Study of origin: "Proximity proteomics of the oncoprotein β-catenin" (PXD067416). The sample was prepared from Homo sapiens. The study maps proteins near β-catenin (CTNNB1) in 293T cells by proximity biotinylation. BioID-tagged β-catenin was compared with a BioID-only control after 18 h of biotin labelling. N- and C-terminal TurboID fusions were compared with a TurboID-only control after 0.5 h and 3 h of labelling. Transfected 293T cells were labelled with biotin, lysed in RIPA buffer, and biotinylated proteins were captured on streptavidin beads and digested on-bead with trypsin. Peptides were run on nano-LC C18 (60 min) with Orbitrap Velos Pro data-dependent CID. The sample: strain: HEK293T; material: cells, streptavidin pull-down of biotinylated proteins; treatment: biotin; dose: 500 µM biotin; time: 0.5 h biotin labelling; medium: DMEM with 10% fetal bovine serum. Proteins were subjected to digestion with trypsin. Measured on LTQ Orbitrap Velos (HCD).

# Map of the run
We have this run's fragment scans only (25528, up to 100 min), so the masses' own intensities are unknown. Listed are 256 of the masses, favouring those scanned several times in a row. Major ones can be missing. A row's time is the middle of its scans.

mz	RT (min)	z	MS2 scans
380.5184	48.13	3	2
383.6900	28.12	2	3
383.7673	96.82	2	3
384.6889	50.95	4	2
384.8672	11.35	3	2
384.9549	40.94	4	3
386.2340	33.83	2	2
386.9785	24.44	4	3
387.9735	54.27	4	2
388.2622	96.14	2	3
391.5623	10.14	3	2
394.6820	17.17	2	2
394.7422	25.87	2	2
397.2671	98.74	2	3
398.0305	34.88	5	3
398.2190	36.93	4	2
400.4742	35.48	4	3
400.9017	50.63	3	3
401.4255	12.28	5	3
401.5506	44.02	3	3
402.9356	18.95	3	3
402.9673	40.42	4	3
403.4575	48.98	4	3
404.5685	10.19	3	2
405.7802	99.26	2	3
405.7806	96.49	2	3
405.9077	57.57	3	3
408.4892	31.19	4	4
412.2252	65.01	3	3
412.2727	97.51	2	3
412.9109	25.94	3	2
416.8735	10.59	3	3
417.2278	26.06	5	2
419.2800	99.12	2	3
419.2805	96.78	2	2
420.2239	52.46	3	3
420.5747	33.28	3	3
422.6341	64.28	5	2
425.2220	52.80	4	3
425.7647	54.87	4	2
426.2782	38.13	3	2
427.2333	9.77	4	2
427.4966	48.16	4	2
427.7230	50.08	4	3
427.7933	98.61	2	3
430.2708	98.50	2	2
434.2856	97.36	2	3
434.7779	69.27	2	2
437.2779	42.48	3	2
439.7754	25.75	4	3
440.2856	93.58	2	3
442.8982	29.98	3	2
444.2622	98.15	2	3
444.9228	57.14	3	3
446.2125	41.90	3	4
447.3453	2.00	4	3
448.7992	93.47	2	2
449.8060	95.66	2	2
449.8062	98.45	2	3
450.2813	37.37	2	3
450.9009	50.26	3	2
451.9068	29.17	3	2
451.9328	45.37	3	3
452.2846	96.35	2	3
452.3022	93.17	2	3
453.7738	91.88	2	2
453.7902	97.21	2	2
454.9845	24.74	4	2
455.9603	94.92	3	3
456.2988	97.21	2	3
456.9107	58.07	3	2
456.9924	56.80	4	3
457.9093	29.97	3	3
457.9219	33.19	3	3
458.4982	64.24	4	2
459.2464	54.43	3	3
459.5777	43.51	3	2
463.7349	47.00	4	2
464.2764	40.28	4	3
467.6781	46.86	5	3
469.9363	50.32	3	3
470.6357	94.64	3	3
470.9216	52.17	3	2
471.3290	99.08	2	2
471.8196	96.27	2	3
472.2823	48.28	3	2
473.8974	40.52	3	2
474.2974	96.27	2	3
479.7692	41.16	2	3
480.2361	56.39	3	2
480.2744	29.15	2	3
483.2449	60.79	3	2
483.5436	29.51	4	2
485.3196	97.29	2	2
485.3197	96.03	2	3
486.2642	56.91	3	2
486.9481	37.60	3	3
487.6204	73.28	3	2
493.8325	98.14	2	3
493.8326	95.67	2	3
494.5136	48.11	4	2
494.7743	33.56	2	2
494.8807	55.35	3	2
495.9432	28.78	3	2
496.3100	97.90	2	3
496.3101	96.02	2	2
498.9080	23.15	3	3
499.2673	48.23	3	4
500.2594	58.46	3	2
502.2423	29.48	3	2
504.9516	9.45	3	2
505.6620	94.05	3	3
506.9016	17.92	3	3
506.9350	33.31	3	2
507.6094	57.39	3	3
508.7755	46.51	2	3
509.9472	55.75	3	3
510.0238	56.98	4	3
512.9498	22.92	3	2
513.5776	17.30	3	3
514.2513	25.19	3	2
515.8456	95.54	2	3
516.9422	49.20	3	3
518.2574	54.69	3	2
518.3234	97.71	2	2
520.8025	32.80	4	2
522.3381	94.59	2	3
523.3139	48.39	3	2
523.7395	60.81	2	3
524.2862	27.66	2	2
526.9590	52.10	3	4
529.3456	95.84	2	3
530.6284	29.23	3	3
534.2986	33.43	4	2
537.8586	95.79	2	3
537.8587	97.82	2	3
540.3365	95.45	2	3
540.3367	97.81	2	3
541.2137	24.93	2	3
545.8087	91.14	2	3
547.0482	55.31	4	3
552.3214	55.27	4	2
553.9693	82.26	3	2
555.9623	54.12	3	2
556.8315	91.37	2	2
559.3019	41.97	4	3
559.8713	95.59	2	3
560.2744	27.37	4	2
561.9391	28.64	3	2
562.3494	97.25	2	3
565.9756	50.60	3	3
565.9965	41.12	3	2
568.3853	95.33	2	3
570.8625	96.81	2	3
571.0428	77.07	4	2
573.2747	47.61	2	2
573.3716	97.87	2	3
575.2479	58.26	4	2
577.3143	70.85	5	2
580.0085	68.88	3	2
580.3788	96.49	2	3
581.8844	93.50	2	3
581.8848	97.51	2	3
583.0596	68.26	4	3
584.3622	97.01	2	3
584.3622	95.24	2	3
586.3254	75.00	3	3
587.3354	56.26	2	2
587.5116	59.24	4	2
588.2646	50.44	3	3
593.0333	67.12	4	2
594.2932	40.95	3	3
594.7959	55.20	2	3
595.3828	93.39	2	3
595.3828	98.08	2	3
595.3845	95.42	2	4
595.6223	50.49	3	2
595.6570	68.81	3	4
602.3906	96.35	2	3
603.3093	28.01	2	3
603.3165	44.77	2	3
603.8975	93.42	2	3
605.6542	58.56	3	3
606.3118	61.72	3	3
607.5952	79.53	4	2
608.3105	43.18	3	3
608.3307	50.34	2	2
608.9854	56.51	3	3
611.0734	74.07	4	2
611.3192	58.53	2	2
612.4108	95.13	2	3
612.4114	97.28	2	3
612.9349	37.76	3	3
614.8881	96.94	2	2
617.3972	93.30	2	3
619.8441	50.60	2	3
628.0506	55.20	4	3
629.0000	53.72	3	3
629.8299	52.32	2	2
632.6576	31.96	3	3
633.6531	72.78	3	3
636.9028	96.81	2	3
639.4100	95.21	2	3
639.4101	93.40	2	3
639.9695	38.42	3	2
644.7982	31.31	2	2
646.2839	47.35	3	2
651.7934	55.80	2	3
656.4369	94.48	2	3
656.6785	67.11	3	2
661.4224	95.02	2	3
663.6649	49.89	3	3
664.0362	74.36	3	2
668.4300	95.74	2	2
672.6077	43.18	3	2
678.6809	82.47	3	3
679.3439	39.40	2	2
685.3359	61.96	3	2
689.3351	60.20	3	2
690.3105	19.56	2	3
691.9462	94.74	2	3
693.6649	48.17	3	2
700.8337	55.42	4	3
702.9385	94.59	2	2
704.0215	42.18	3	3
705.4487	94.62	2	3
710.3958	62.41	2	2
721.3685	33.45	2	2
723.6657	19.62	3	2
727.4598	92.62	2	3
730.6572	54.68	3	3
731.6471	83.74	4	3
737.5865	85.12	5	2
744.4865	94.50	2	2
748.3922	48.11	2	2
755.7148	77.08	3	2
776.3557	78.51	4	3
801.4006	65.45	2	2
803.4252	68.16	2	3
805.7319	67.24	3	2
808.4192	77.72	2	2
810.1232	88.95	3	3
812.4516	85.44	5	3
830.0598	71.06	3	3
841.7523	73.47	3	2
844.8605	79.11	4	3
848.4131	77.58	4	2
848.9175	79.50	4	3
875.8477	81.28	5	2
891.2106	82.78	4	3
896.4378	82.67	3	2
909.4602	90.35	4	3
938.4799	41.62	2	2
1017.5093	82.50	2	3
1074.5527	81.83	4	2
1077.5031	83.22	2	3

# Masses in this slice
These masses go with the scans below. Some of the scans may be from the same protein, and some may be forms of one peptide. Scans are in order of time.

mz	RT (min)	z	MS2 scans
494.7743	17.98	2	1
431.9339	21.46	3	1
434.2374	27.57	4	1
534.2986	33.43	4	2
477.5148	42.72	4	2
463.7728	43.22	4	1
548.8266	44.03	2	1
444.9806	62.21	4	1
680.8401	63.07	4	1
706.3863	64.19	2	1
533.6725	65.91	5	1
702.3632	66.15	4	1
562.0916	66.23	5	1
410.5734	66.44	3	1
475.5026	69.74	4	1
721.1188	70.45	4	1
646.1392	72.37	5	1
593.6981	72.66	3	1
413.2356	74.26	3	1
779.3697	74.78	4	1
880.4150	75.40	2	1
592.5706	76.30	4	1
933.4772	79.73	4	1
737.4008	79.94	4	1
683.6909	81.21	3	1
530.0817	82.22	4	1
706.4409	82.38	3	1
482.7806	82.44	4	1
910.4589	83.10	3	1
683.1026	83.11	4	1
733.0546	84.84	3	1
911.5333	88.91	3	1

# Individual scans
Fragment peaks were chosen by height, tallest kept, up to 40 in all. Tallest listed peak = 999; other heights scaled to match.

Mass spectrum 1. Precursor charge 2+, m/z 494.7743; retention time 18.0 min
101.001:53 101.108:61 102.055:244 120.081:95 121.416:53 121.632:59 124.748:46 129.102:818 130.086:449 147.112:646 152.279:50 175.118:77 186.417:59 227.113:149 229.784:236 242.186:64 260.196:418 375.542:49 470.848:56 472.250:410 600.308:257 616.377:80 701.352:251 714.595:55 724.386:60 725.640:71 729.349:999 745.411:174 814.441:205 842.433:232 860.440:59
Suggested sequence: SRLDQELK
Certainty: high, 90%
Fragment ions:
- 101.108: K immonium
- 102.055: E immonium
- 129.102: y1-H2O
- 130.086: y1-NH3
- 147.112: y1
- 227.113: b2-NH3
- 242.186: y2-H2O
- 260.196: y2
- 472.250: b4
- 600.308: b5
- 701.352: a6
- 729.349: b6
- 745.411: y6
- 814.441: a7
- 842.433: b7

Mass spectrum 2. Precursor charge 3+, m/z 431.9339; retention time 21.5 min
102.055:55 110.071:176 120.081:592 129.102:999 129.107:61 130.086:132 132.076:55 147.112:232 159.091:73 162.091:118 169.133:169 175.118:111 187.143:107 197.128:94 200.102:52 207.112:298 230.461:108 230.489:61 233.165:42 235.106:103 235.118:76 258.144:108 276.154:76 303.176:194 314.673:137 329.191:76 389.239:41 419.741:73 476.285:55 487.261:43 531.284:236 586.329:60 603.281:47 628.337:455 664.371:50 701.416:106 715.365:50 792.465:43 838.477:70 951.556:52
Suggested sequence: IKTLHAQIIEK
Certainty: very high, 99%
Source protein: Angiomotin (AMOT, Q4VCS5)
Fragment ions:
- 102.055: E immonium
- 110.071: H immonium
- 129.102: y1-H2O
- 130.086: y1-NH3
- 147.112: y1
- 258.144: y2-H2O
- 276.154: y2
- 389.239: y3
- 419.741: y7++
- 476.285: y8++
- 701.416: y6
- 792.465: b7
- 838.477: y7
- 951.556: y8

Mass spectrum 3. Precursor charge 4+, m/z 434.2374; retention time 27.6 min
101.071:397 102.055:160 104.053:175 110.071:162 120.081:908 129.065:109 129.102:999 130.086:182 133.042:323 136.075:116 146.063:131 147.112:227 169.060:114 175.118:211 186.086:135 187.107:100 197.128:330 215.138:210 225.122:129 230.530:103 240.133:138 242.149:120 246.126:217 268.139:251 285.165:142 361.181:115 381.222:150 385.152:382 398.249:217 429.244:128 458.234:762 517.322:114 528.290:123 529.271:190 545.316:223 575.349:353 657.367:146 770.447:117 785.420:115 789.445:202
Suggested sequence: QRLFSQGQDVSNKVK
Certainty: high, 90%
Source protein: Afadin (AFDN, P55196)
Fragment ions:
- 101.071: a1
- 120.081: F immonium
- 129.102: y1-H2O
- 130.086: y1-NH3
- 147.112: y1
- 268.139: b2-NH3
- 285.165: b2
- 381.222: b3-NH3
- 398.249: b3
- 429.244: internal-VSNK
- 517.322: a4
- 528.290: b4-NH3
- 545.316: b4
- 575.349: y5
- 789.445: y7

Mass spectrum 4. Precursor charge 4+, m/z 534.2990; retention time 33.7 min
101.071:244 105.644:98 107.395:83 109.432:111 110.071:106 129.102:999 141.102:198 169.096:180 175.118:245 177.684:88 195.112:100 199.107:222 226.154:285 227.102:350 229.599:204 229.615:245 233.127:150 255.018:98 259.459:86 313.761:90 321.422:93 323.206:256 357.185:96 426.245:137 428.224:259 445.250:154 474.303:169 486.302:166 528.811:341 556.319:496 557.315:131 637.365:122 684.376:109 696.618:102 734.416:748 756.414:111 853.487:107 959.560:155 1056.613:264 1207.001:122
Suggested sequence: AREAKQPAPEPPKPYSLVR
Certainty: very high, 99%
Source protein: Serine/arginine repetitive matrix protein 2 (SRRM2, Q9UQ35)
Fragment ions:
- 101.071: Q immonium
- 175.118: y1
- 323.206: internal-PPK
- 357.185: b3
- 428.224: b4
- 445.250: y16++++
- 474.303: y4
- 528.811: y9++
- 556.319: b5
- 557.315: b5 iso1
- 637.365: y5
- 684.376: b6
- 734.416: y6
- 959.560: y8
- 1056.613: y9

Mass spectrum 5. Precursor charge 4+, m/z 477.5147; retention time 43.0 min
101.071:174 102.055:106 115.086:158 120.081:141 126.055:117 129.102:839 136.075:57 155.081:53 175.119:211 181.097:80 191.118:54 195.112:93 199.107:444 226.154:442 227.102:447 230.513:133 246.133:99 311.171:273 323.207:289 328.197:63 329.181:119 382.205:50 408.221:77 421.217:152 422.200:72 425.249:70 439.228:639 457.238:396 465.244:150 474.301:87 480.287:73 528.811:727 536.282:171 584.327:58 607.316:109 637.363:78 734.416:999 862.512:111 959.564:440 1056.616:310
Against scan 4, this peptide measures about 227.14 Da lighter. Recurring here: that scan's y1, y4, y5, y6, y8, y9 and y9++. Shifted by that mass: scan 4's b5 to 329.181 (b3 here), b6 to 457.238 (b4 here).
Suggested sequence: EAKQPAPEPPKPYSLVR
Certainty: very high, 98%
Source protein: Serine/arginine repetitive matrix protein 2 (SRRM2, Q9UQ35)
Fragment ions:
- 101.071: Q immonium
- 102.055: a1
- 136.075: Y immonium
- 175.119: y1
- 195.112: internal-PP
- 199.107: internal-PE-CO
- 226.154: internal-PK
- 227.102: internal-PE
- 311.171: b3-H2O
- 323.207: internal-PPK
- 328.197: internal-AKQ
- 329.181: b3
- 425.249: internal-AKQP
- 439.228: b4-H2O
- 457.238: b4
- 474.301: y4
- 480.287: y8++
- 528.811: y9++
- 536.282: b5-H2O
- 584.327: y10-H2O++
- 607.316: b6-H2O
- 637.363: y5
- 734.416: y6
- 862.512: y7
- 959.564: y8
- 1056.616: y9

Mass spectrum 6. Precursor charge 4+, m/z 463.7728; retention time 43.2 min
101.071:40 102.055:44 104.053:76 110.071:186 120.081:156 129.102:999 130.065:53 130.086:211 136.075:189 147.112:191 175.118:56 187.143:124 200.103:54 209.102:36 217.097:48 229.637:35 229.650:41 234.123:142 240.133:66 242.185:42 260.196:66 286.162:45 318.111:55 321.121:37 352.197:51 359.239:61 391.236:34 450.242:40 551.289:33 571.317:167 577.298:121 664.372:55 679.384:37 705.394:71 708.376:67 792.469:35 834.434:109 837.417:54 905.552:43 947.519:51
Against scan 2, this peptide measures about 558.28 Da heavier. Shared peaks include that scan's b7 and y1. Moved by the same mass: scan 2's y2 to 834.434 (y7 here), y3 to 947.519 (y8 here).
Suggested sequence: IKTLHAQIIEKDAMIK
Certainty: very high, 99%
Source protein: Angiomotin (AMOT, Q4VCS5)
Fragment ions:
- 101.071: Q immonium
- 102.055: E immonium
- 104.053: M immonium
- 110.071: H immonium
- 129.102: y1-H2O
- 130.086: y1-NH3
- 147.112: y1
- 242.185: b2
- 260.196: y2
- 318.111: internal-DAM
- 352.197: internal-TLH
- 391.236: y3
- 450.242: internal-LHAQ
- 577.298: y5
- 705.394: y6
- 792.469: b7
- 834.434: y7
- 905.552: b8
- 947.519: y8
Probable co-eluting peptide: NFYQEHPDLAR [z=3] - y1 175.118, y3 359.239, y5 571.317, y6 708.376, y7 837.417

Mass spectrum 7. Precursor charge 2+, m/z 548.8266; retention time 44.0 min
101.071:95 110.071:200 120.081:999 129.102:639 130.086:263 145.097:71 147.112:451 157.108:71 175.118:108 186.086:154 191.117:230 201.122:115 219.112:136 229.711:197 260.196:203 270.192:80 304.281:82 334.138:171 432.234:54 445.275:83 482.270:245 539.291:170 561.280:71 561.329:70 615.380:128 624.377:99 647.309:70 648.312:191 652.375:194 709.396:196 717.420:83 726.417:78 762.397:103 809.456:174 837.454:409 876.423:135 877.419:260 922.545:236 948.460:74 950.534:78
Suggested sequence: RLPDGIGQLK
Certainty: very high, 99%
Source protein: Protein scribble homolog (SCRIB, Q14160)
Fragment ions:
- 101.071: Q immonium
- 129.102: y1-H2O
- 130.086: y1-NH3
- 147.112: y1
- 260.196: y2
- 270.192: b2
- 445.275: y4
- 482.270: b4
- 539.291: b5
- 615.380: y6
- 624.377: a6
- 652.375: b6
- 709.396: b7
- 809.456: a8
- 837.454: b8
- 922.545: a9
- 950.534: b9

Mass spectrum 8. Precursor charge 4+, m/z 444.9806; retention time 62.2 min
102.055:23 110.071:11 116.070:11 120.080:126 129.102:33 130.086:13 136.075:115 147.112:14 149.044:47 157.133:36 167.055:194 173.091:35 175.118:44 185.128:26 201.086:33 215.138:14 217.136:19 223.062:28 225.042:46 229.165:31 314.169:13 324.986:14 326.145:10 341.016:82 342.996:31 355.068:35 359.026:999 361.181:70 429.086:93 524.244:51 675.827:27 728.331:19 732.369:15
Suggested sequence: LAEISHRLEGFYGER
Certainty: very high, 99%
Source protein: Dedicator of cytokinesis protein 7 (DOCK7, Q96N67)
Fragment ions:
- 102.055: E immonium
- 110.071: H immonium
- 120.080: F immonium
- 136.075: Y immonium
- 157.133: a2
- 175.118: y1
- 185.128: b2
- 314.169: b3
- 361.181: y3
- 524.244: y4
- 675.827: y11++
- 728.331: y6
- 732.369: y12++

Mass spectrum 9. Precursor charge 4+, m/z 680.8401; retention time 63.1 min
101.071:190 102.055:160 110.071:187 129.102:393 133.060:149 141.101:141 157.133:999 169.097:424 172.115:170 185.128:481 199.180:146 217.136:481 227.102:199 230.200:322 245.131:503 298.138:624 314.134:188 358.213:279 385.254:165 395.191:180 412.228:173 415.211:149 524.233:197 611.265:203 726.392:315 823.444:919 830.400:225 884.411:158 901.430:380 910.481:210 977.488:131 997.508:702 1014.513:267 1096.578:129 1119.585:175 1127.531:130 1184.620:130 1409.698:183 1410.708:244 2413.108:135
Suggested sequence: AIDGGKNTSGLPAEPESVSSPPTLHMK
Certainty: high, 90%
Source protein: MAX gene-associated protein (MGA, Q8IWI9)
Fragment ions:
- 102.055: E immonium
- 110.071: H immonium
- 129.102: y1-H2O
- 141.101: internal-PA-CO
- 157.133: a2
- 169.097: internal-PA
- 185.128: b2
- 227.102: internal-EP
- 298.138: internal-PAE
- 314.134: internal-PES
- 395.191: internal-PAEP
- 412.228: y7++
- 415.211: y3
- 524.233: internal-PAEPE
- 611.265: internal-PAEPES
- 726.392: y6
- 823.444: y7
- 884.411: b10-NH3
- 901.430: b10
- 910.481: y8
- 997.508: y9
- 1014.513: b11
- 1096.578: y10
- 1409.698: y13
- 1410.708: y13 iso1

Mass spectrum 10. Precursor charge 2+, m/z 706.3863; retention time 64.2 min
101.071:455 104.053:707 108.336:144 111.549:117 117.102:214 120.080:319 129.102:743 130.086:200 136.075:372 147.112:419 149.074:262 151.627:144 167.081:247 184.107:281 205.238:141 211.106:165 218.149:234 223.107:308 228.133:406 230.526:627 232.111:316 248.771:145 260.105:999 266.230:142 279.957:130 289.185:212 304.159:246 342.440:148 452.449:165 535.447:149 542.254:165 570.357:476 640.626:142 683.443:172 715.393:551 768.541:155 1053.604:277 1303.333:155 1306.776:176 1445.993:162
Suggested sequence: QMVGGQQLPALAAK
Certainty: very high, 99%
Source protein: Histone-lysine N-methyltransferase, H3 lysine-36 specific (NSD1, Q96L73)
Fragment ions:
- 101.071: a1
- 104.053: M immonium
- 129.102: y1-H2O
- 130.086: y1-NH3
- 147.112: y1
- 218.149: y2
- 232.111: a2
- 260.105: b2
- 289.185: y3
- 570.357: y6
- 683.443: y7
- 1053.604: y11

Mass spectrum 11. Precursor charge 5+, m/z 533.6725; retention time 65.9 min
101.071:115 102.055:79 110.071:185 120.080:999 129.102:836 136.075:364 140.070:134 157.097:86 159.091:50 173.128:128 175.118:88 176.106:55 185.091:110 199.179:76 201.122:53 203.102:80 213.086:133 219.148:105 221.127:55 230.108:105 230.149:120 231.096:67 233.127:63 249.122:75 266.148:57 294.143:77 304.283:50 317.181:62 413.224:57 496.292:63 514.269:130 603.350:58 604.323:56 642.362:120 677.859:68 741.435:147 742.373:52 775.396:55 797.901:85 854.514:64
Suggested sequence: ETVFTKSPYQEFTDHLVKTHTR
Certainty: very high, 99%
Source protein: Small ribosomal subunit protein uS5 (RPS2, P15880)
Fragment ions:
- 101.071: Q immonium
- 102.055: a1
- 110.071: H immonium
- 120.080: F immonium
- 136.075: Y immonium
- 157.097: internal-SP-CO
- 173.128: internal-TV-CO
- 175.118: y1
- 185.091: internal-SP
- 201.122: internal-TV
- 203.102: a2
- 213.086: b2-H2O
- 230.149: internal-TK
- 231.096: b2
- 249.122: y4-NH3++
- 317.181: internal-TKS
- 413.224: y3
- 496.292: y8++
- 514.269: y4
- 604.323: y10++
- 642.362: y5
- 677.859: y11++
- 741.435: y6
- 742.373: y12++
- 775.396: b7-H2O
- 797.901: y13-NH3++
- 854.514: y7

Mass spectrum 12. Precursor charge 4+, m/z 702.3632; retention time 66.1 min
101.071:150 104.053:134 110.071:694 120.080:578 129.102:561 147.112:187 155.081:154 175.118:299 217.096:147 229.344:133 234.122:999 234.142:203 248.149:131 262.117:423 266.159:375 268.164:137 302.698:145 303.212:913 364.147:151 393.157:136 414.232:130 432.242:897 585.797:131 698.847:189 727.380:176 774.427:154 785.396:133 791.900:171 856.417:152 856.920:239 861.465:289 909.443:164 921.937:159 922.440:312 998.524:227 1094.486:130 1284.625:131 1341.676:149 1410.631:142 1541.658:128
Suggested sequence: HKPGIVQETTFDLGGDIHSGTALPTSK
Certainty: high, 90%
Source protein: Afadin (AFDN, P55196)
Fragment ions:
- 101.071: Q immonium
- 110.071: H immonium
- 120.080: F immonium
- 129.102: y1-H2O
- 147.112: y1
- 234.142: y2
- 248.149: b2-H2O
- 266.159: b2
- 268.164: internal-PGI
- 364.147: internal-TFD
- 414.232: y4-H2O
- 432.242: y4
- 727.380: y15++
- 774.427: y8
- 861.465: y9
- 998.524: y10

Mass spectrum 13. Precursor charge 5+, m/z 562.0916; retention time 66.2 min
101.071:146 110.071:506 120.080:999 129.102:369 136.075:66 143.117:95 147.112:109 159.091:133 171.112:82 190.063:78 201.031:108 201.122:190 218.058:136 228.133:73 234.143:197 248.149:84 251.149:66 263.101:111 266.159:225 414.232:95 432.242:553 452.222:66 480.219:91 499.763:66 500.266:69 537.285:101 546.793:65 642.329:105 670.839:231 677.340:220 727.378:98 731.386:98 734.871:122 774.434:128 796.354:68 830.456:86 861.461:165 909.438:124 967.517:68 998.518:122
The same neutral mass as scan 12, in a different charge state and at about the same time. The peaks in common include that scan's b2, y1, y2, y4, y8, y9, y10 and y15++.
Suggested sequence: HKPGIVQETTFDLGGDIHSGTALPTSK
Certainty: high, 90%
Source protein: Afadin (AFDN, P55196)
Fragment ions:
- 101.071: Q immonium
- 110.071: H immonium
- 120.080: F immonium
- 129.102: y1-H2O
- 143.117: internal-GI-CO
- 147.112: y1
- 159.091: y3-H2O++
- 171.112: internal-GI
- 228.133: internal-VQ
- 234.143: y2
- 248.149: b2-H2O
- 251.149: internal-IH
- 263.101: internal-FD
- 266.159: b2
- 414.232: y4-H2O
- 432.242: y4
- 499.763: y10++
- 500.266: y10++ iso1
- 537.285: b10-H2O++
- 642.329: y13++
- 670.839: y14++
- 677.340: b12++
- 727.378: y15++
- 774.434: y8
- 861.461: y9
- 998.518: y10

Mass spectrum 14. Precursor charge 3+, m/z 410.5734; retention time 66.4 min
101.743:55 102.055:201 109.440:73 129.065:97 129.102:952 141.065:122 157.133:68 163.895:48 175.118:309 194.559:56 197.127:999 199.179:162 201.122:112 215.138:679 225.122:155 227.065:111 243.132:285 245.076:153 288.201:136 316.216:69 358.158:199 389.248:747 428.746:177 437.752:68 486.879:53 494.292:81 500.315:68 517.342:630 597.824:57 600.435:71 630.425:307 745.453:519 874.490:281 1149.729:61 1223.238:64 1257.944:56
Suggested sequence: ELIEDLKTLR
Certainty: very high, 99%
Source protein: MAX gene-associated protein (MGA, Q8IWI9)
Fragment ions:
- 102.055: a1
- 175.118: y1
- 215.138: a2
- 225.122: b2-H2O
- 227.065: internal-ED-H2O
- 243.132: b2
- 245.076: internal-ED
- 288.201: y2
- 358.158: internal-IED
- 389.248: y3
- 428.746: y7-H2O++
- 437.752: y7++
- 494.292: y8++
- 500.315: y4-NH3
- 517.342: y4
- 630.425: y5
- 745.453: y6
- 874.490: y7

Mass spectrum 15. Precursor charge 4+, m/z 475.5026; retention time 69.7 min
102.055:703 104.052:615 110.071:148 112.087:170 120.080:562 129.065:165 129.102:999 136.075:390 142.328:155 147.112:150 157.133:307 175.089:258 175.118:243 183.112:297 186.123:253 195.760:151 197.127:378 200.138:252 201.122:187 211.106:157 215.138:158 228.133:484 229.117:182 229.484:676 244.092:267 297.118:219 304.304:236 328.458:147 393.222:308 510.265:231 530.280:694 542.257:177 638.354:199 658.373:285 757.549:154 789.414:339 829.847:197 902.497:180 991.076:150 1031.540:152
Suggested sequence: LNEANLNVELMKHFAR
Certainty: very high, 99%
Source protein: N-terminal kinase-like protein (SCYL1, Q96KG9)
Fragment ions:
- 102.055: E immonium
- 104.052: M immonium
- 110.071: H immonium
- 112.087: R-NH3 immonium
- 120.080: F immonium
- 175.118: y1
- 200.138: a2
- 211.106: b2-NH3
- 228.133: b2
- 393.222: y3
- 530.280: y4
- 542.257: b5
- 658.373: y5
- 789.414: y6
- 902.497: y7
- 1031.540: y8

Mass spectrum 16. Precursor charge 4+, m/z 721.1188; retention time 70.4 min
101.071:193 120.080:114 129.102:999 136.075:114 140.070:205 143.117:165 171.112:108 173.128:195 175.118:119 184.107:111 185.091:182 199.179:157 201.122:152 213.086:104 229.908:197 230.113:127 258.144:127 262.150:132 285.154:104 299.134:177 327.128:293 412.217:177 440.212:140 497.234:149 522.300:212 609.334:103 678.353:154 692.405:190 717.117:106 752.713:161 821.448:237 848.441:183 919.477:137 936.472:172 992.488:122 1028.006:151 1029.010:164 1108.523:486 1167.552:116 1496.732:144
Suggested sequence: QTGGLGISIAGGKGSTPYKGDDEGIFISR
Certainty: high, 90%
Source protein: Protein scribble homolog (SCRIB, Q14160)
Fragment ions:
- 101.071: a1
- 120.080: F immonium
- 136.075: Y immonium
- 143.117: internal-GL-CO
- 171.112: internal-GL
- 173.128: internal-IS-CO
- 175.118: y1
- 201.122: internal-IS
- 213.086: b2-NH3
- 230.113: b2
- 258.144: internal-GIS
- 262.150: y2
- 285.154: internal-GGLG
- 327.128: b4-NH3
- 440.212: b5-NH3
- 497.234: b6-NH3
- 522.300: y4
- 609.334: b7-H2O
- 692.405: y6
- 821.448: y7
- 936.472: y8
- 992.488: y19++
- 1028.006: y20++
- 1108.523: y10
- 1496.732: y13

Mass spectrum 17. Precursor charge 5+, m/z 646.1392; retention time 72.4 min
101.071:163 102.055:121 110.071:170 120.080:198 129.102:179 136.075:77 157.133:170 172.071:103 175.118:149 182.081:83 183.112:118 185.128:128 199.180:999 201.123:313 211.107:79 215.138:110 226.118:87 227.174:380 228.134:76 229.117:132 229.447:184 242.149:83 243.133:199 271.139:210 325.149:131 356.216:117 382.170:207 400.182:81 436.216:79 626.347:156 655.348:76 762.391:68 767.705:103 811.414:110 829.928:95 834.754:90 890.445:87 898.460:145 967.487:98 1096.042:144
Suggested sequence: LLEVNGVALQGAEHHEAVEALRGAGTAVQMR
Certainty: high, 90%
Source protein: Protein scribble homolog (SCRIB, Q14160)
Fragment ions:
- 101.071: Q immonium
- 102.055: E immonium
- 110.071: H immonium
- 175.118: y1
- 199.180: a2
- 227.174: b2
- 228.134: internal-GVA
- 271.139: internal-VNG
- 356.216: b3
- 400.182: internal-EVNG
- 626.347: b6
- 762.391: y7
- 829.928: y16++
- 834.754: y24+++
- 890.445: y9
- 898.460: y17++

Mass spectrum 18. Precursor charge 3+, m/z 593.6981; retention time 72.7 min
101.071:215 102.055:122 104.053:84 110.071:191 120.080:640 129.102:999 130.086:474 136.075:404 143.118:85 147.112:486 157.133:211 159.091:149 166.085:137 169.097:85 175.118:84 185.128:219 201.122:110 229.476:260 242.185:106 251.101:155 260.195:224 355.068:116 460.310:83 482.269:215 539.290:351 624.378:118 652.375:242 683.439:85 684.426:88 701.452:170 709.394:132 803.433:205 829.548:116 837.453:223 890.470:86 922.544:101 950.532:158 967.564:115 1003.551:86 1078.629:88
Compared with scan 7, this peptide measures about 682.43 Da heavier. Recurring here: scan 7's b4, b5, b6, b7, b8, b9, y1 and y2.
Suggested sequence: RLPDGIGQLKQLSILK
Certainty: very high, 99%
Source protein: Protein scribble homolog (SCRIB, Q14160)
Fragment ions:
- 101.071: Q immonium
- 129.102: y1-H2O
- 130.086: y1-NH3
- 147.112: y1
- 175.118: b3-H2O++
- 242.185: y2-H2O
- 260.195: y2
- 460.310: y4
- 482.269: b4
- 539.290: b5
- 624.378: a6
- 652.375: b6
- 683.439: y6-H2O
- 684.426: y6-NH3
- 701.452: y6
- 709.394: b7
- 829.548: y7
- 837.453: b8
- 922.544: a9
- 950.532: b9
- 1078.629: b10

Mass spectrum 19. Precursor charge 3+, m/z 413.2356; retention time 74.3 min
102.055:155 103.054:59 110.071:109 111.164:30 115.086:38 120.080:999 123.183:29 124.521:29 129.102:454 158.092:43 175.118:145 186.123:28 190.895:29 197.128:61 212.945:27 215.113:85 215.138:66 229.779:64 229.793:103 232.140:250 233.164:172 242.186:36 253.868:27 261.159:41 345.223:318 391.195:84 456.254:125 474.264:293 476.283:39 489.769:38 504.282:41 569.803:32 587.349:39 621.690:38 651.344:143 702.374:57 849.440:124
Suggested sequence: FLKFDIEIGR
Certainty: high, 85%
Could also be: FLKFDIELGR (very low, 15%)
I/L variants: identical fragment masses.
Source protein: Serine/threonine-protein kinase WNK1 (WNK1, Q9H4A3) (or a close relative)
Fragment ions for the leading candidate:
- 102.055: E immonium
- 120.080: F immonium
- 158.092: y1-NH3
- 175.118: y1
- 186.123: b3-H2O++
- 215.113: y2-NH3
- 232.140: y2
- 233.164: a2
- 242.186: internal-LK
- 261.159: b2
- 345.223: y3
- 391.195: internal-KFD
- 456.254: y4-H2O
- 474.264: y4
- 504.282: internal-LKFD
- 587.349: y5
- 651.344: b5
- 702.374: y6
- 849.440: y7

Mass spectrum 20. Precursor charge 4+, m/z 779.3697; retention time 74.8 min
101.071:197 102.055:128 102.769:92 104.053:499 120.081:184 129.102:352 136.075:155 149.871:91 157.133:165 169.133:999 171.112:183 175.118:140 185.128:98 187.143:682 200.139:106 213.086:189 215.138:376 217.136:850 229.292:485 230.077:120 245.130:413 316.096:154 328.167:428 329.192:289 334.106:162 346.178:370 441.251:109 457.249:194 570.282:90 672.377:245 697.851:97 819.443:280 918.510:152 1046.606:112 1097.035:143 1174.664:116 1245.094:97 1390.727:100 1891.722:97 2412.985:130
Suggested sequence: LMTIMDSMNDQELDSTDGAKVFSKQPGR
Certainty: high, 90%
Source protein: Signal recognition particle subunit SRP54 (SRP54, P61011)
Fragment ions:
- 101.071: Q immonium
- 102.055: E immonium
- 104.053: M immonium
- 120.081: F immonium
- 175.118: y1
- 187.143: internal-TI-CO
- 200.139: internal-AK
- 215.138: internal-TI
- 217.136: a2
- 230.077: internal-ND
- 245.130: b2
- 316.096: internal-MDS-H2O
- 328.167: b3-H2O
- 329.192: y3
- 334.106: internal-MDS
- 346.178: b3
- 441.251: b4-H2O
- 457.249: y4
- 672.377: y6
- 819.443: y7
- 918.510: y8
- 1046.606: y9
- 1174.664: y11
- 1390.727: y13

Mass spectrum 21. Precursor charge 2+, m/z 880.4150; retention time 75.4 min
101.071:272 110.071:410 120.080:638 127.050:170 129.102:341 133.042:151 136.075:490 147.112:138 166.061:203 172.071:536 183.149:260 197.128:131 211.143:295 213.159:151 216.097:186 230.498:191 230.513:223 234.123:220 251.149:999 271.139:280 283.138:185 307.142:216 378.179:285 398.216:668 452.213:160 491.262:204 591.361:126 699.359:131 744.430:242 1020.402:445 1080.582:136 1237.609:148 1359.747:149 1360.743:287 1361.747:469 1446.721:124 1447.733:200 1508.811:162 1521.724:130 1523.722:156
Suggested sequence: QTPAGPETEEEPYRR
Certainty: low, 60%
Source protein: Metaxin-1 (MTX1, Q13505), if the peptide is right
Fragment ions:
- 101.071: a1
- 136.075: Y immonium
- 398.216: b4

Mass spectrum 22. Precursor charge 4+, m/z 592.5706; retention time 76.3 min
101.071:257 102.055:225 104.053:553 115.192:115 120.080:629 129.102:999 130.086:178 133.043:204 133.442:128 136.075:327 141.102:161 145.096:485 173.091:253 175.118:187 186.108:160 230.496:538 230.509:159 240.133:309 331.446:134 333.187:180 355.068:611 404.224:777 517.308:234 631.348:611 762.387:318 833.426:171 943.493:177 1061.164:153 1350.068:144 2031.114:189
Suggested sequence: TAPAANLASRIPAASAAAMNLASAR
Certainty: high, 90%
Source protein: Serine/arginine repetitive matrix protein 2 (SRRM2, Q9UQ35)
Fragment ions:
- 104.053: M immonium
- 145.096: a2
- 173.091: b2
- 175.118: y1
- 240.133: internal-APA
- 333.187: y3
- 404.224: y4
- 517.308: y5
- 631.348: y6
- 762.387: y7
- 833.426: y8

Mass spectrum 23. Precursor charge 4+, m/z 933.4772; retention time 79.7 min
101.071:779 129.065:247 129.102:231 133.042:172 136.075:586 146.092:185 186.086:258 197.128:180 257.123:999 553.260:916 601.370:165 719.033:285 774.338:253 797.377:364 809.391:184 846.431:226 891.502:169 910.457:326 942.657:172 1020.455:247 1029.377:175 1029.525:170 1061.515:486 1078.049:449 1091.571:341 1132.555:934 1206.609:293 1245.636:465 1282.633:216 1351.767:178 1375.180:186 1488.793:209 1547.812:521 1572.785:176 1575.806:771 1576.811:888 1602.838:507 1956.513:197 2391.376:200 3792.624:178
Suggested sequence: AGQLDAEAAGLREPPVPPATADPFLLAESDEAKVQR selected as M+1
Certainty: moderate, 80%
Source protein: Leucine zipper putative tumor suppressor 2 (LZTS2, Q9BRK4), if the peptide is right
Fragment ions:
- 101.071: a2
- 129.065: b2
- 186.086: internal-GQ
- 197.128: internal-PV
- 257.123: b3
- 553.260: internal-PPATAD
- 601.370: y5
- 719.033: y20+++
- 1029.525: y19++
- 1061.515: y9
- 1078.049: y20++
- 1132.555: y10
- 1245.636: y11
- 1282.633: b13
- 1547.812: a16
- 1575.806: b16
- 1576.811: b16 iso1
- 1602.838: y14

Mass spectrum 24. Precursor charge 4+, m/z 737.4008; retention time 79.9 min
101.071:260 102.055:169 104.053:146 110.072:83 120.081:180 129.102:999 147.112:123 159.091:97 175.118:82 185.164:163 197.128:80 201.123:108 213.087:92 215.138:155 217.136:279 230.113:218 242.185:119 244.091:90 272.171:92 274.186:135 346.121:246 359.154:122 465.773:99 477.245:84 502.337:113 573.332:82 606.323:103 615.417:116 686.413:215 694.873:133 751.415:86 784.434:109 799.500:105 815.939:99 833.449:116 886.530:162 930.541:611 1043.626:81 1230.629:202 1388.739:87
Suggested sequence: LKLFLNETQTQEITEDIPVKTLNMK
Certainty: high, 90%
Source protein: Isoleucine--tRNA ligase, cytoplasmic (IARS1, P41252)
Fragment ions:
- 101.071: Q immonium
- 102.055: E immonium
- 104.053: M immonium
- 120.081: F immonium
- 129.102: y1-H2O
- 147.112: y1
- 242.185: b2
- 346.121: internal-TED
- 359.154: internal-ETQ
- 465.773: y8++
- 502.337: b4
- 606.323: y5
- 615.417: b5
- 694.873: y12++
- 751.415: y13++
- 815.939: y14++
- 930.541: y8
- 1043.626: y9
- 1388.739: y12

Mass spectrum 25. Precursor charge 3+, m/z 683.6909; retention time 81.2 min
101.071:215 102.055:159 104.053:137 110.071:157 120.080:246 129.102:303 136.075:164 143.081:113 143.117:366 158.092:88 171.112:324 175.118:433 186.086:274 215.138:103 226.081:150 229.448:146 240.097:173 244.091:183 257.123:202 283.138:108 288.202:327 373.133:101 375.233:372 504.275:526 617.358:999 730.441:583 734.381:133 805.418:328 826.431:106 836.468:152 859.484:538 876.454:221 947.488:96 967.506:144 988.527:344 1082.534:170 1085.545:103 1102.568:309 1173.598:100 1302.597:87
Suggested sequence: GSNKSFLAAANEEILESIR
Certainty: very high, 99%
Source protein: Nucleosome-remodeling factor subunit BPTF (BPTF, Q12830)
Fragment ions:
- 102.055: E immonium
- 120.080: F immonium
- 143.081: internal-AA
- 158.092: y1-NH3
- 175.118: y1
- 186.086: internal-AN
- 226.081: internal-NE-H2O
- 244.091: internal-NE
- 257.123: internal-AAN
- 288.202: y2
- 373.133: internal-NEE
- 375.233: y3
- 504.275: y4
- 617.358: y5
- 730.441: y6
- 734.381: b7
- 805.418: b8
- 859.484: y7
- 876.454: b9
- 947.488: b10
- 988.527: y8
- 1085.545: y9-NH3
- 1102.568: y9
- 1173.598: y10
- 1302.597: b13-NH3

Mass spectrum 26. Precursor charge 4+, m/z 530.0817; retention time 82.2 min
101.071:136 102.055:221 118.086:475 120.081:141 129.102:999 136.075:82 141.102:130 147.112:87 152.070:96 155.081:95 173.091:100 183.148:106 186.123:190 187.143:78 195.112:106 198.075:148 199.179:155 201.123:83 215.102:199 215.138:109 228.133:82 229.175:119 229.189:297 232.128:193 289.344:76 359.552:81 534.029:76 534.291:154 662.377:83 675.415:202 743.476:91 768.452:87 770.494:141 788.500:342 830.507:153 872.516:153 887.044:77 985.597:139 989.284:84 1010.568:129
Suggested sequence: KFTLGKIPLKPPPLELLNV
Certainty: high, 90%
Source protein: Nucleoporin NUP42 (NUP42, O15504)
Fragment ions:
- 102.055: E immonium
- 118.086: y1
- 120.081: F immonium
- 215.102: y2-NH3
- 232.128: y2
- 534.291: internal-PPPLE
- 675.415: b6
- 770.494: b7-H2O
- 788.500: b7
- 830.507: b15++
- 887.044: b16++

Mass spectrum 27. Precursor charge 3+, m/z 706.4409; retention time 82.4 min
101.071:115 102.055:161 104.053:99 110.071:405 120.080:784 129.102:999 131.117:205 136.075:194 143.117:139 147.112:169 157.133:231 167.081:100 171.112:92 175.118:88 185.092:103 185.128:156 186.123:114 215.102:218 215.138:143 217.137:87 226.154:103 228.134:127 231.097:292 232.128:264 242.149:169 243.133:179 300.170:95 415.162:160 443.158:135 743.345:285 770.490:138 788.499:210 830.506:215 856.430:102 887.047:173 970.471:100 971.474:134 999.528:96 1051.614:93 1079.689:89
The same neutral mass as scan 26, at another charge and at about the same time. Recurring here: scan 26's b7, b15++, b16++ and y2.
Suggested sequence: KFTLGKIPLKPPPLELLNV
Certainty: low, 60%
Source protein: Nucleoporin NUP42 (NUP42, O15504), if the peptide is right
Fragment ions:
- 102.055: E immonium
- 120.080: F immonium
- 215.102: y2-NH3
- 232.128: y2
- 770.490: b7-H2O
- 788.499: b7
- 830.506: b15++
- 887.047: b16++

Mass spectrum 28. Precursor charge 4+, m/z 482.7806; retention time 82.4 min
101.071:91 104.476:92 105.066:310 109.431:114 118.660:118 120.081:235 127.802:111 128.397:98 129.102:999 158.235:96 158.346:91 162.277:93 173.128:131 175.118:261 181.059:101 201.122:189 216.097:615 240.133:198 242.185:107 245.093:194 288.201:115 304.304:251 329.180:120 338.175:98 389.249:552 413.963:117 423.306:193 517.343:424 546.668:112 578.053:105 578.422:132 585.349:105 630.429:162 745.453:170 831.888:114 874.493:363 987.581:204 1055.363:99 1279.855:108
Compared with scan 14, the neutral mass is about 698.39 Da heavier. Shared peaks include that scan's y1, y2, y3, y4, y5, y6 and y7.
Suggested sequence: ISQLEKELIEDLKTLR
Certainty: very high, 99%
Source protein: MAX gene-associated protein (MGA, Q8IWI9)
Fragment ions:
- 101.071: Q immonium
- 173.128: a2
- 175.118: y1
- 201.122: b2
- 288.201: y2
- 329.180: b3
- 389.249: y3
- 517.343: y4
- 630.429: y5
- 745.453: y6
- 874.493: y7
- 987.581: y8

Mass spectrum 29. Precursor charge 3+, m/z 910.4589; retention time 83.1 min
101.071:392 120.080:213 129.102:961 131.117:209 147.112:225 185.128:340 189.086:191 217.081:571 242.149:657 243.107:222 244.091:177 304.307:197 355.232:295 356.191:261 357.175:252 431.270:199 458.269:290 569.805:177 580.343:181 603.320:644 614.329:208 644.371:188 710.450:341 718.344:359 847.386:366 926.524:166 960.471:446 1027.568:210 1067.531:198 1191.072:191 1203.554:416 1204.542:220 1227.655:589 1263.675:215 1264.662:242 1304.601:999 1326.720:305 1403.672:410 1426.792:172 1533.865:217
Suggested sequence: KINQLISETEAVVTNELEDGDRQK
Certainty: high, 90%
Source protein: Solute carrier family 53 member 1 (XPR1, Q9UBH6)
Fragment ions:
- 101.071: Q immonium
- 129.102: y1-H2O
- 147.112: y1
- 189.086: internal-SE-CO
- 217.081: internal-SE
- 242.149: internal-QL
- 243.107: internal-NQ
- 244.091: internal-NE
- 355.232: internal-QLI
- 356.191: internal-INQ
- 357.175: internal-NEL
- 431.270: y3
- 569.805: b10-H2O++
- 580.343: b5-NH3
- 603.320: y5
- 614.329: b11++
- 710.450: b6
- 718.344: y6
- 847.386: y7
- 926.524: b8
- 960.471: y8
- 1027.568: b9
- 1203.554: y10
- 1204.542: y10 iso1
- 1227.655: b11
- 1304.601: y11
- 1326.720: b12
- 1403.672: y12

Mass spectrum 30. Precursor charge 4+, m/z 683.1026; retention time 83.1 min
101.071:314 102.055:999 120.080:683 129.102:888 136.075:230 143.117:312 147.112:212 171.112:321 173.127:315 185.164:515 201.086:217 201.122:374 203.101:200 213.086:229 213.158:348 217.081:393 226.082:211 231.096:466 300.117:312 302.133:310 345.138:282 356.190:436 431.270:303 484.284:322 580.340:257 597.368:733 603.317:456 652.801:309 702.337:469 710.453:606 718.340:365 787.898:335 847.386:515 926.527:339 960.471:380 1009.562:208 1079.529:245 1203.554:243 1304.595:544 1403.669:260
The same neutral mass as scan 29, in a different charge state and at about the same time. Shared peaks include scan 29's y3, y5, y6, y7, y8, y10, y11 and y12.
Suggested sequence: KINQLISETEAVVTNELEDGDRQK
Certainty: very high, 99%
Source protein: Solute carrier family 53 member 1 (XPR1, Q9UBH6)
Fragment ions:
- 101.071: Q immonium
- 102.055: E immonium
- 129.102: y1-H2O
- 143.117: internal-AV-CO
- 147.112: y1
- 171.112: internal-AV
- 173.127: internal-IS-CO
- 201.086: internal-EA
- 201.122: internal-IS
- 203.101: internal-ET-CO
- 213.086: internal-ET-H2O
- 217.081: internal-SE
- 231.096: internal-ET
- 302.133: internal-TEA
- 345.138: internal-TNE
- 356.190: internal-INQ
- 431.270: y3
- 484.284: b4
- 580.340: b5-NH3
- 597.368: b5
- 603.317: y5
- 652.801: y11++
- 702.337: y12++
- 710.453: b6
- 718.340: y6
- 847.386: y7
- 926.527: b8
- 960.471: y8
- 1009.562: b9-H2O
- 1203.554: y10
- 1304.595: y11
- 1403.669: y12

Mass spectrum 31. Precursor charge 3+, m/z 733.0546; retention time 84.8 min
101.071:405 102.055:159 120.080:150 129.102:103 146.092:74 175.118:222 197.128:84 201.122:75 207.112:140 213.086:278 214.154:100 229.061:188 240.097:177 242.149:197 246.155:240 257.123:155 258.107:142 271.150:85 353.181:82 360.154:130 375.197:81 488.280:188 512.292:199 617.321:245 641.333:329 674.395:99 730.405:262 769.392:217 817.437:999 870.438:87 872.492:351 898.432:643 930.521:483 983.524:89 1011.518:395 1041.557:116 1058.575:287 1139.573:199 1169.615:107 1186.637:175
Suggested sequence: NRQLEQELQQLSLELEAR
Certainty: very high, 99%
Source protein: Leucine zipper putative tumor suppressor 2 (LZTS2, Q9BRK4)
Fragment ions:
- 101.071: Q immonium
- 102.055: E immonium
- 175.118: y1
- 201.122: internal-LS
- 214.154: internal-QL-CO
- 240.097: internal-EQ-H2O
- 242.149: internal-QL
- 246.155: y2
- 257.123: internal-QQ
- 258.107: internal-EQ
- 271.150: b2
- 375.197: y3
- 488.280: y4
- 512.292: b4
- 617.321: y5
- 641.333: b5
- 730.405: y6
- 769.392: b6
- 817.437: y7
- 870.438: a7
- 898.432: b7
- 930.521: y8
- 983.524: a8
- 1011.518: b8
- 1041.557: y9-NH3
- 1058.575: y9
- 1139.573: b9
- 1169.615: y10-NH3
- 1186.637: y10

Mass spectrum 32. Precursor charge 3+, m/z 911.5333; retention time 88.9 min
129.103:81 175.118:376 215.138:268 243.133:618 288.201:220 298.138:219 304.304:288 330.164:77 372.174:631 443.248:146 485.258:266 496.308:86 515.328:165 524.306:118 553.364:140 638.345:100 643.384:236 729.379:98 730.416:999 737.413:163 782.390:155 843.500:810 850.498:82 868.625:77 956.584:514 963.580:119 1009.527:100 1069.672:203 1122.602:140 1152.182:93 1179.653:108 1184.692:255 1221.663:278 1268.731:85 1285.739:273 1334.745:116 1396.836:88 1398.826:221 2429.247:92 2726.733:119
Suggested sequence: LEELPAELGGLVLLTDLLLSQNLLR
Certainty: very high, 99%
Source protein: Protein scribble homolog (SCRIB, Q14160)
Fragment ions:
- 175.118: y1
- 215.138: a2
- 243.133: b2
- 288.201: y2
- 298.138: internal-PAE
- 330.164: internal-LTD
- 372.174: b3
- 443.248: internal-LLTD
- 485.258: b4
- 515.328: y4
- 643.384: y5
- 730.416: y6
- 782.390: b7
- 843.500: y7
- 956.584: y8
- 1069.672: y9
- 1122.602: b11
- 1184.692: y10
- 1221.663: b12
- 1285.739: y11
- 1334.745: b13
- 1398.826: y12

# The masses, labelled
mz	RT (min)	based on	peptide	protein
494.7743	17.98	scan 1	SRLDQELK	-
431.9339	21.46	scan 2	IKTLHAQIIEK	AMOT
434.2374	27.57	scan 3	QRLFSQGQDVSNKVK	AFDN
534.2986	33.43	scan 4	AREAKQPAPEPPKPYSLVR	SRRM2
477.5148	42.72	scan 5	EAKQPAPEPPKPYSLVR	SRRM2
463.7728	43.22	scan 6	IKTLHAQIIEKDAMIK	AMOT
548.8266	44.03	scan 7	RLPDGIGQLK	SCRIB
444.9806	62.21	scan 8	LAEISHRLEGFYGER	DOCK7
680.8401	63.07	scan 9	AIDGGKNTSGLPAEPESVSSPPTLHMK	MGA
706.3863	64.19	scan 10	QMVGGQQLPALAAK	NSD1
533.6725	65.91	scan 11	ETVFTKSPYQEFTDHLVKTHTR	RPS2
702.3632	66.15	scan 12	HKPGIVQETTFDLGGDIHSGTALPTSK	AFDN
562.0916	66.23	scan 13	HKPGIVQETTFDLGGDIHSGTALPTSK	AFDN
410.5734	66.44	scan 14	ELIEDLKTLR	MGA
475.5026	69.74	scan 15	LNEANLNVELMKHFAR	SCYL1
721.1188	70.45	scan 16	QTGGLGISIAGGKGSTPYKGDDEGIFISR	SCRIB
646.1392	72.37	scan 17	LLEVNGVALQGAEHHEAVEALRGAGTAVQMR	SCRIB
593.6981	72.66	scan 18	RLPDGIGQLKQLSILK	SCRIB
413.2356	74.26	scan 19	FLKFDIEIGR	WNK1 (or a close relative)
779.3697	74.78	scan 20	LMTIMDSMNDQELDSTDGAKVFSKQPGR	SRP54
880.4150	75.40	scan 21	QTPAGPETEEEPYRR (uncertain)	MTX1, if the peptide is right
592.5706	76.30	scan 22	TAPAANLASRIPAASAAAMNLASAR	SRRM2
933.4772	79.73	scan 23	AGQLDAEAAGLREPPVPPATADPFLLAESDEAKVQR selected as M+1 (uncertain)	LZTS2, if the peptide is right
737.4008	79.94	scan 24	LKLFLNETQTQEITEDIPVKTLNMK	IARS1
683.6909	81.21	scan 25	GSNKSFLAAANEEILESIR	BPTF
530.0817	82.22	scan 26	KFTLGKIPLKPPPLELLNV	NUP42
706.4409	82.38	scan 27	KFTLGKIPLKPPPLELLNV (uncertain)	NUP42, if the peptide is right
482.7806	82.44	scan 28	ISQLEKELIEDLKTLR	MGA
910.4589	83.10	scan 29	KINQLISETEAVVTNELEDGDRQK	XPR1
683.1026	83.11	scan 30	KINQLISETEAVVTNELEDGDRQK	XPR1
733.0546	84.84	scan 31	NRQLEQELQQLSLELEAR	LZTS2
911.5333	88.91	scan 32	LEELPAELGGLVLLTDLLLSQNLLR	SCRIB

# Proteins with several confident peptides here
- Scans 2 and 6: 2 peptides of Angiomotin (AMOT, Q4VCS5). These scans cover residues 748-763 of its 1084 residues.
- Scans 3, 12 and 13: 2 peptides of Afadin (AFDN, P55196). These scans cover residues 524-550 and 1795-1809 of its 1824 residues.
- Scans 4, 5 and 22: 3 peptides of Serine/arginine repetitive matrix protein 2 (SRRM2, Q9UQ35). These scans cover residues 157-175 and 2222-2246 of its 2752 residues.
- Scans 7, 16, 17, 18 and 32: 5 peptides of Protein scribble homolog (SCRIB, Q14160). These scans cover residues 232-272, 734-762 and 780-810 of its 1655 residues.
- Scans 9, 14 and 28: 3 peptides of MAX gene-associated protein (MGA, Q8IWI9). These scans cover residues 703-718 and 2944-2970 of its 3065 residues.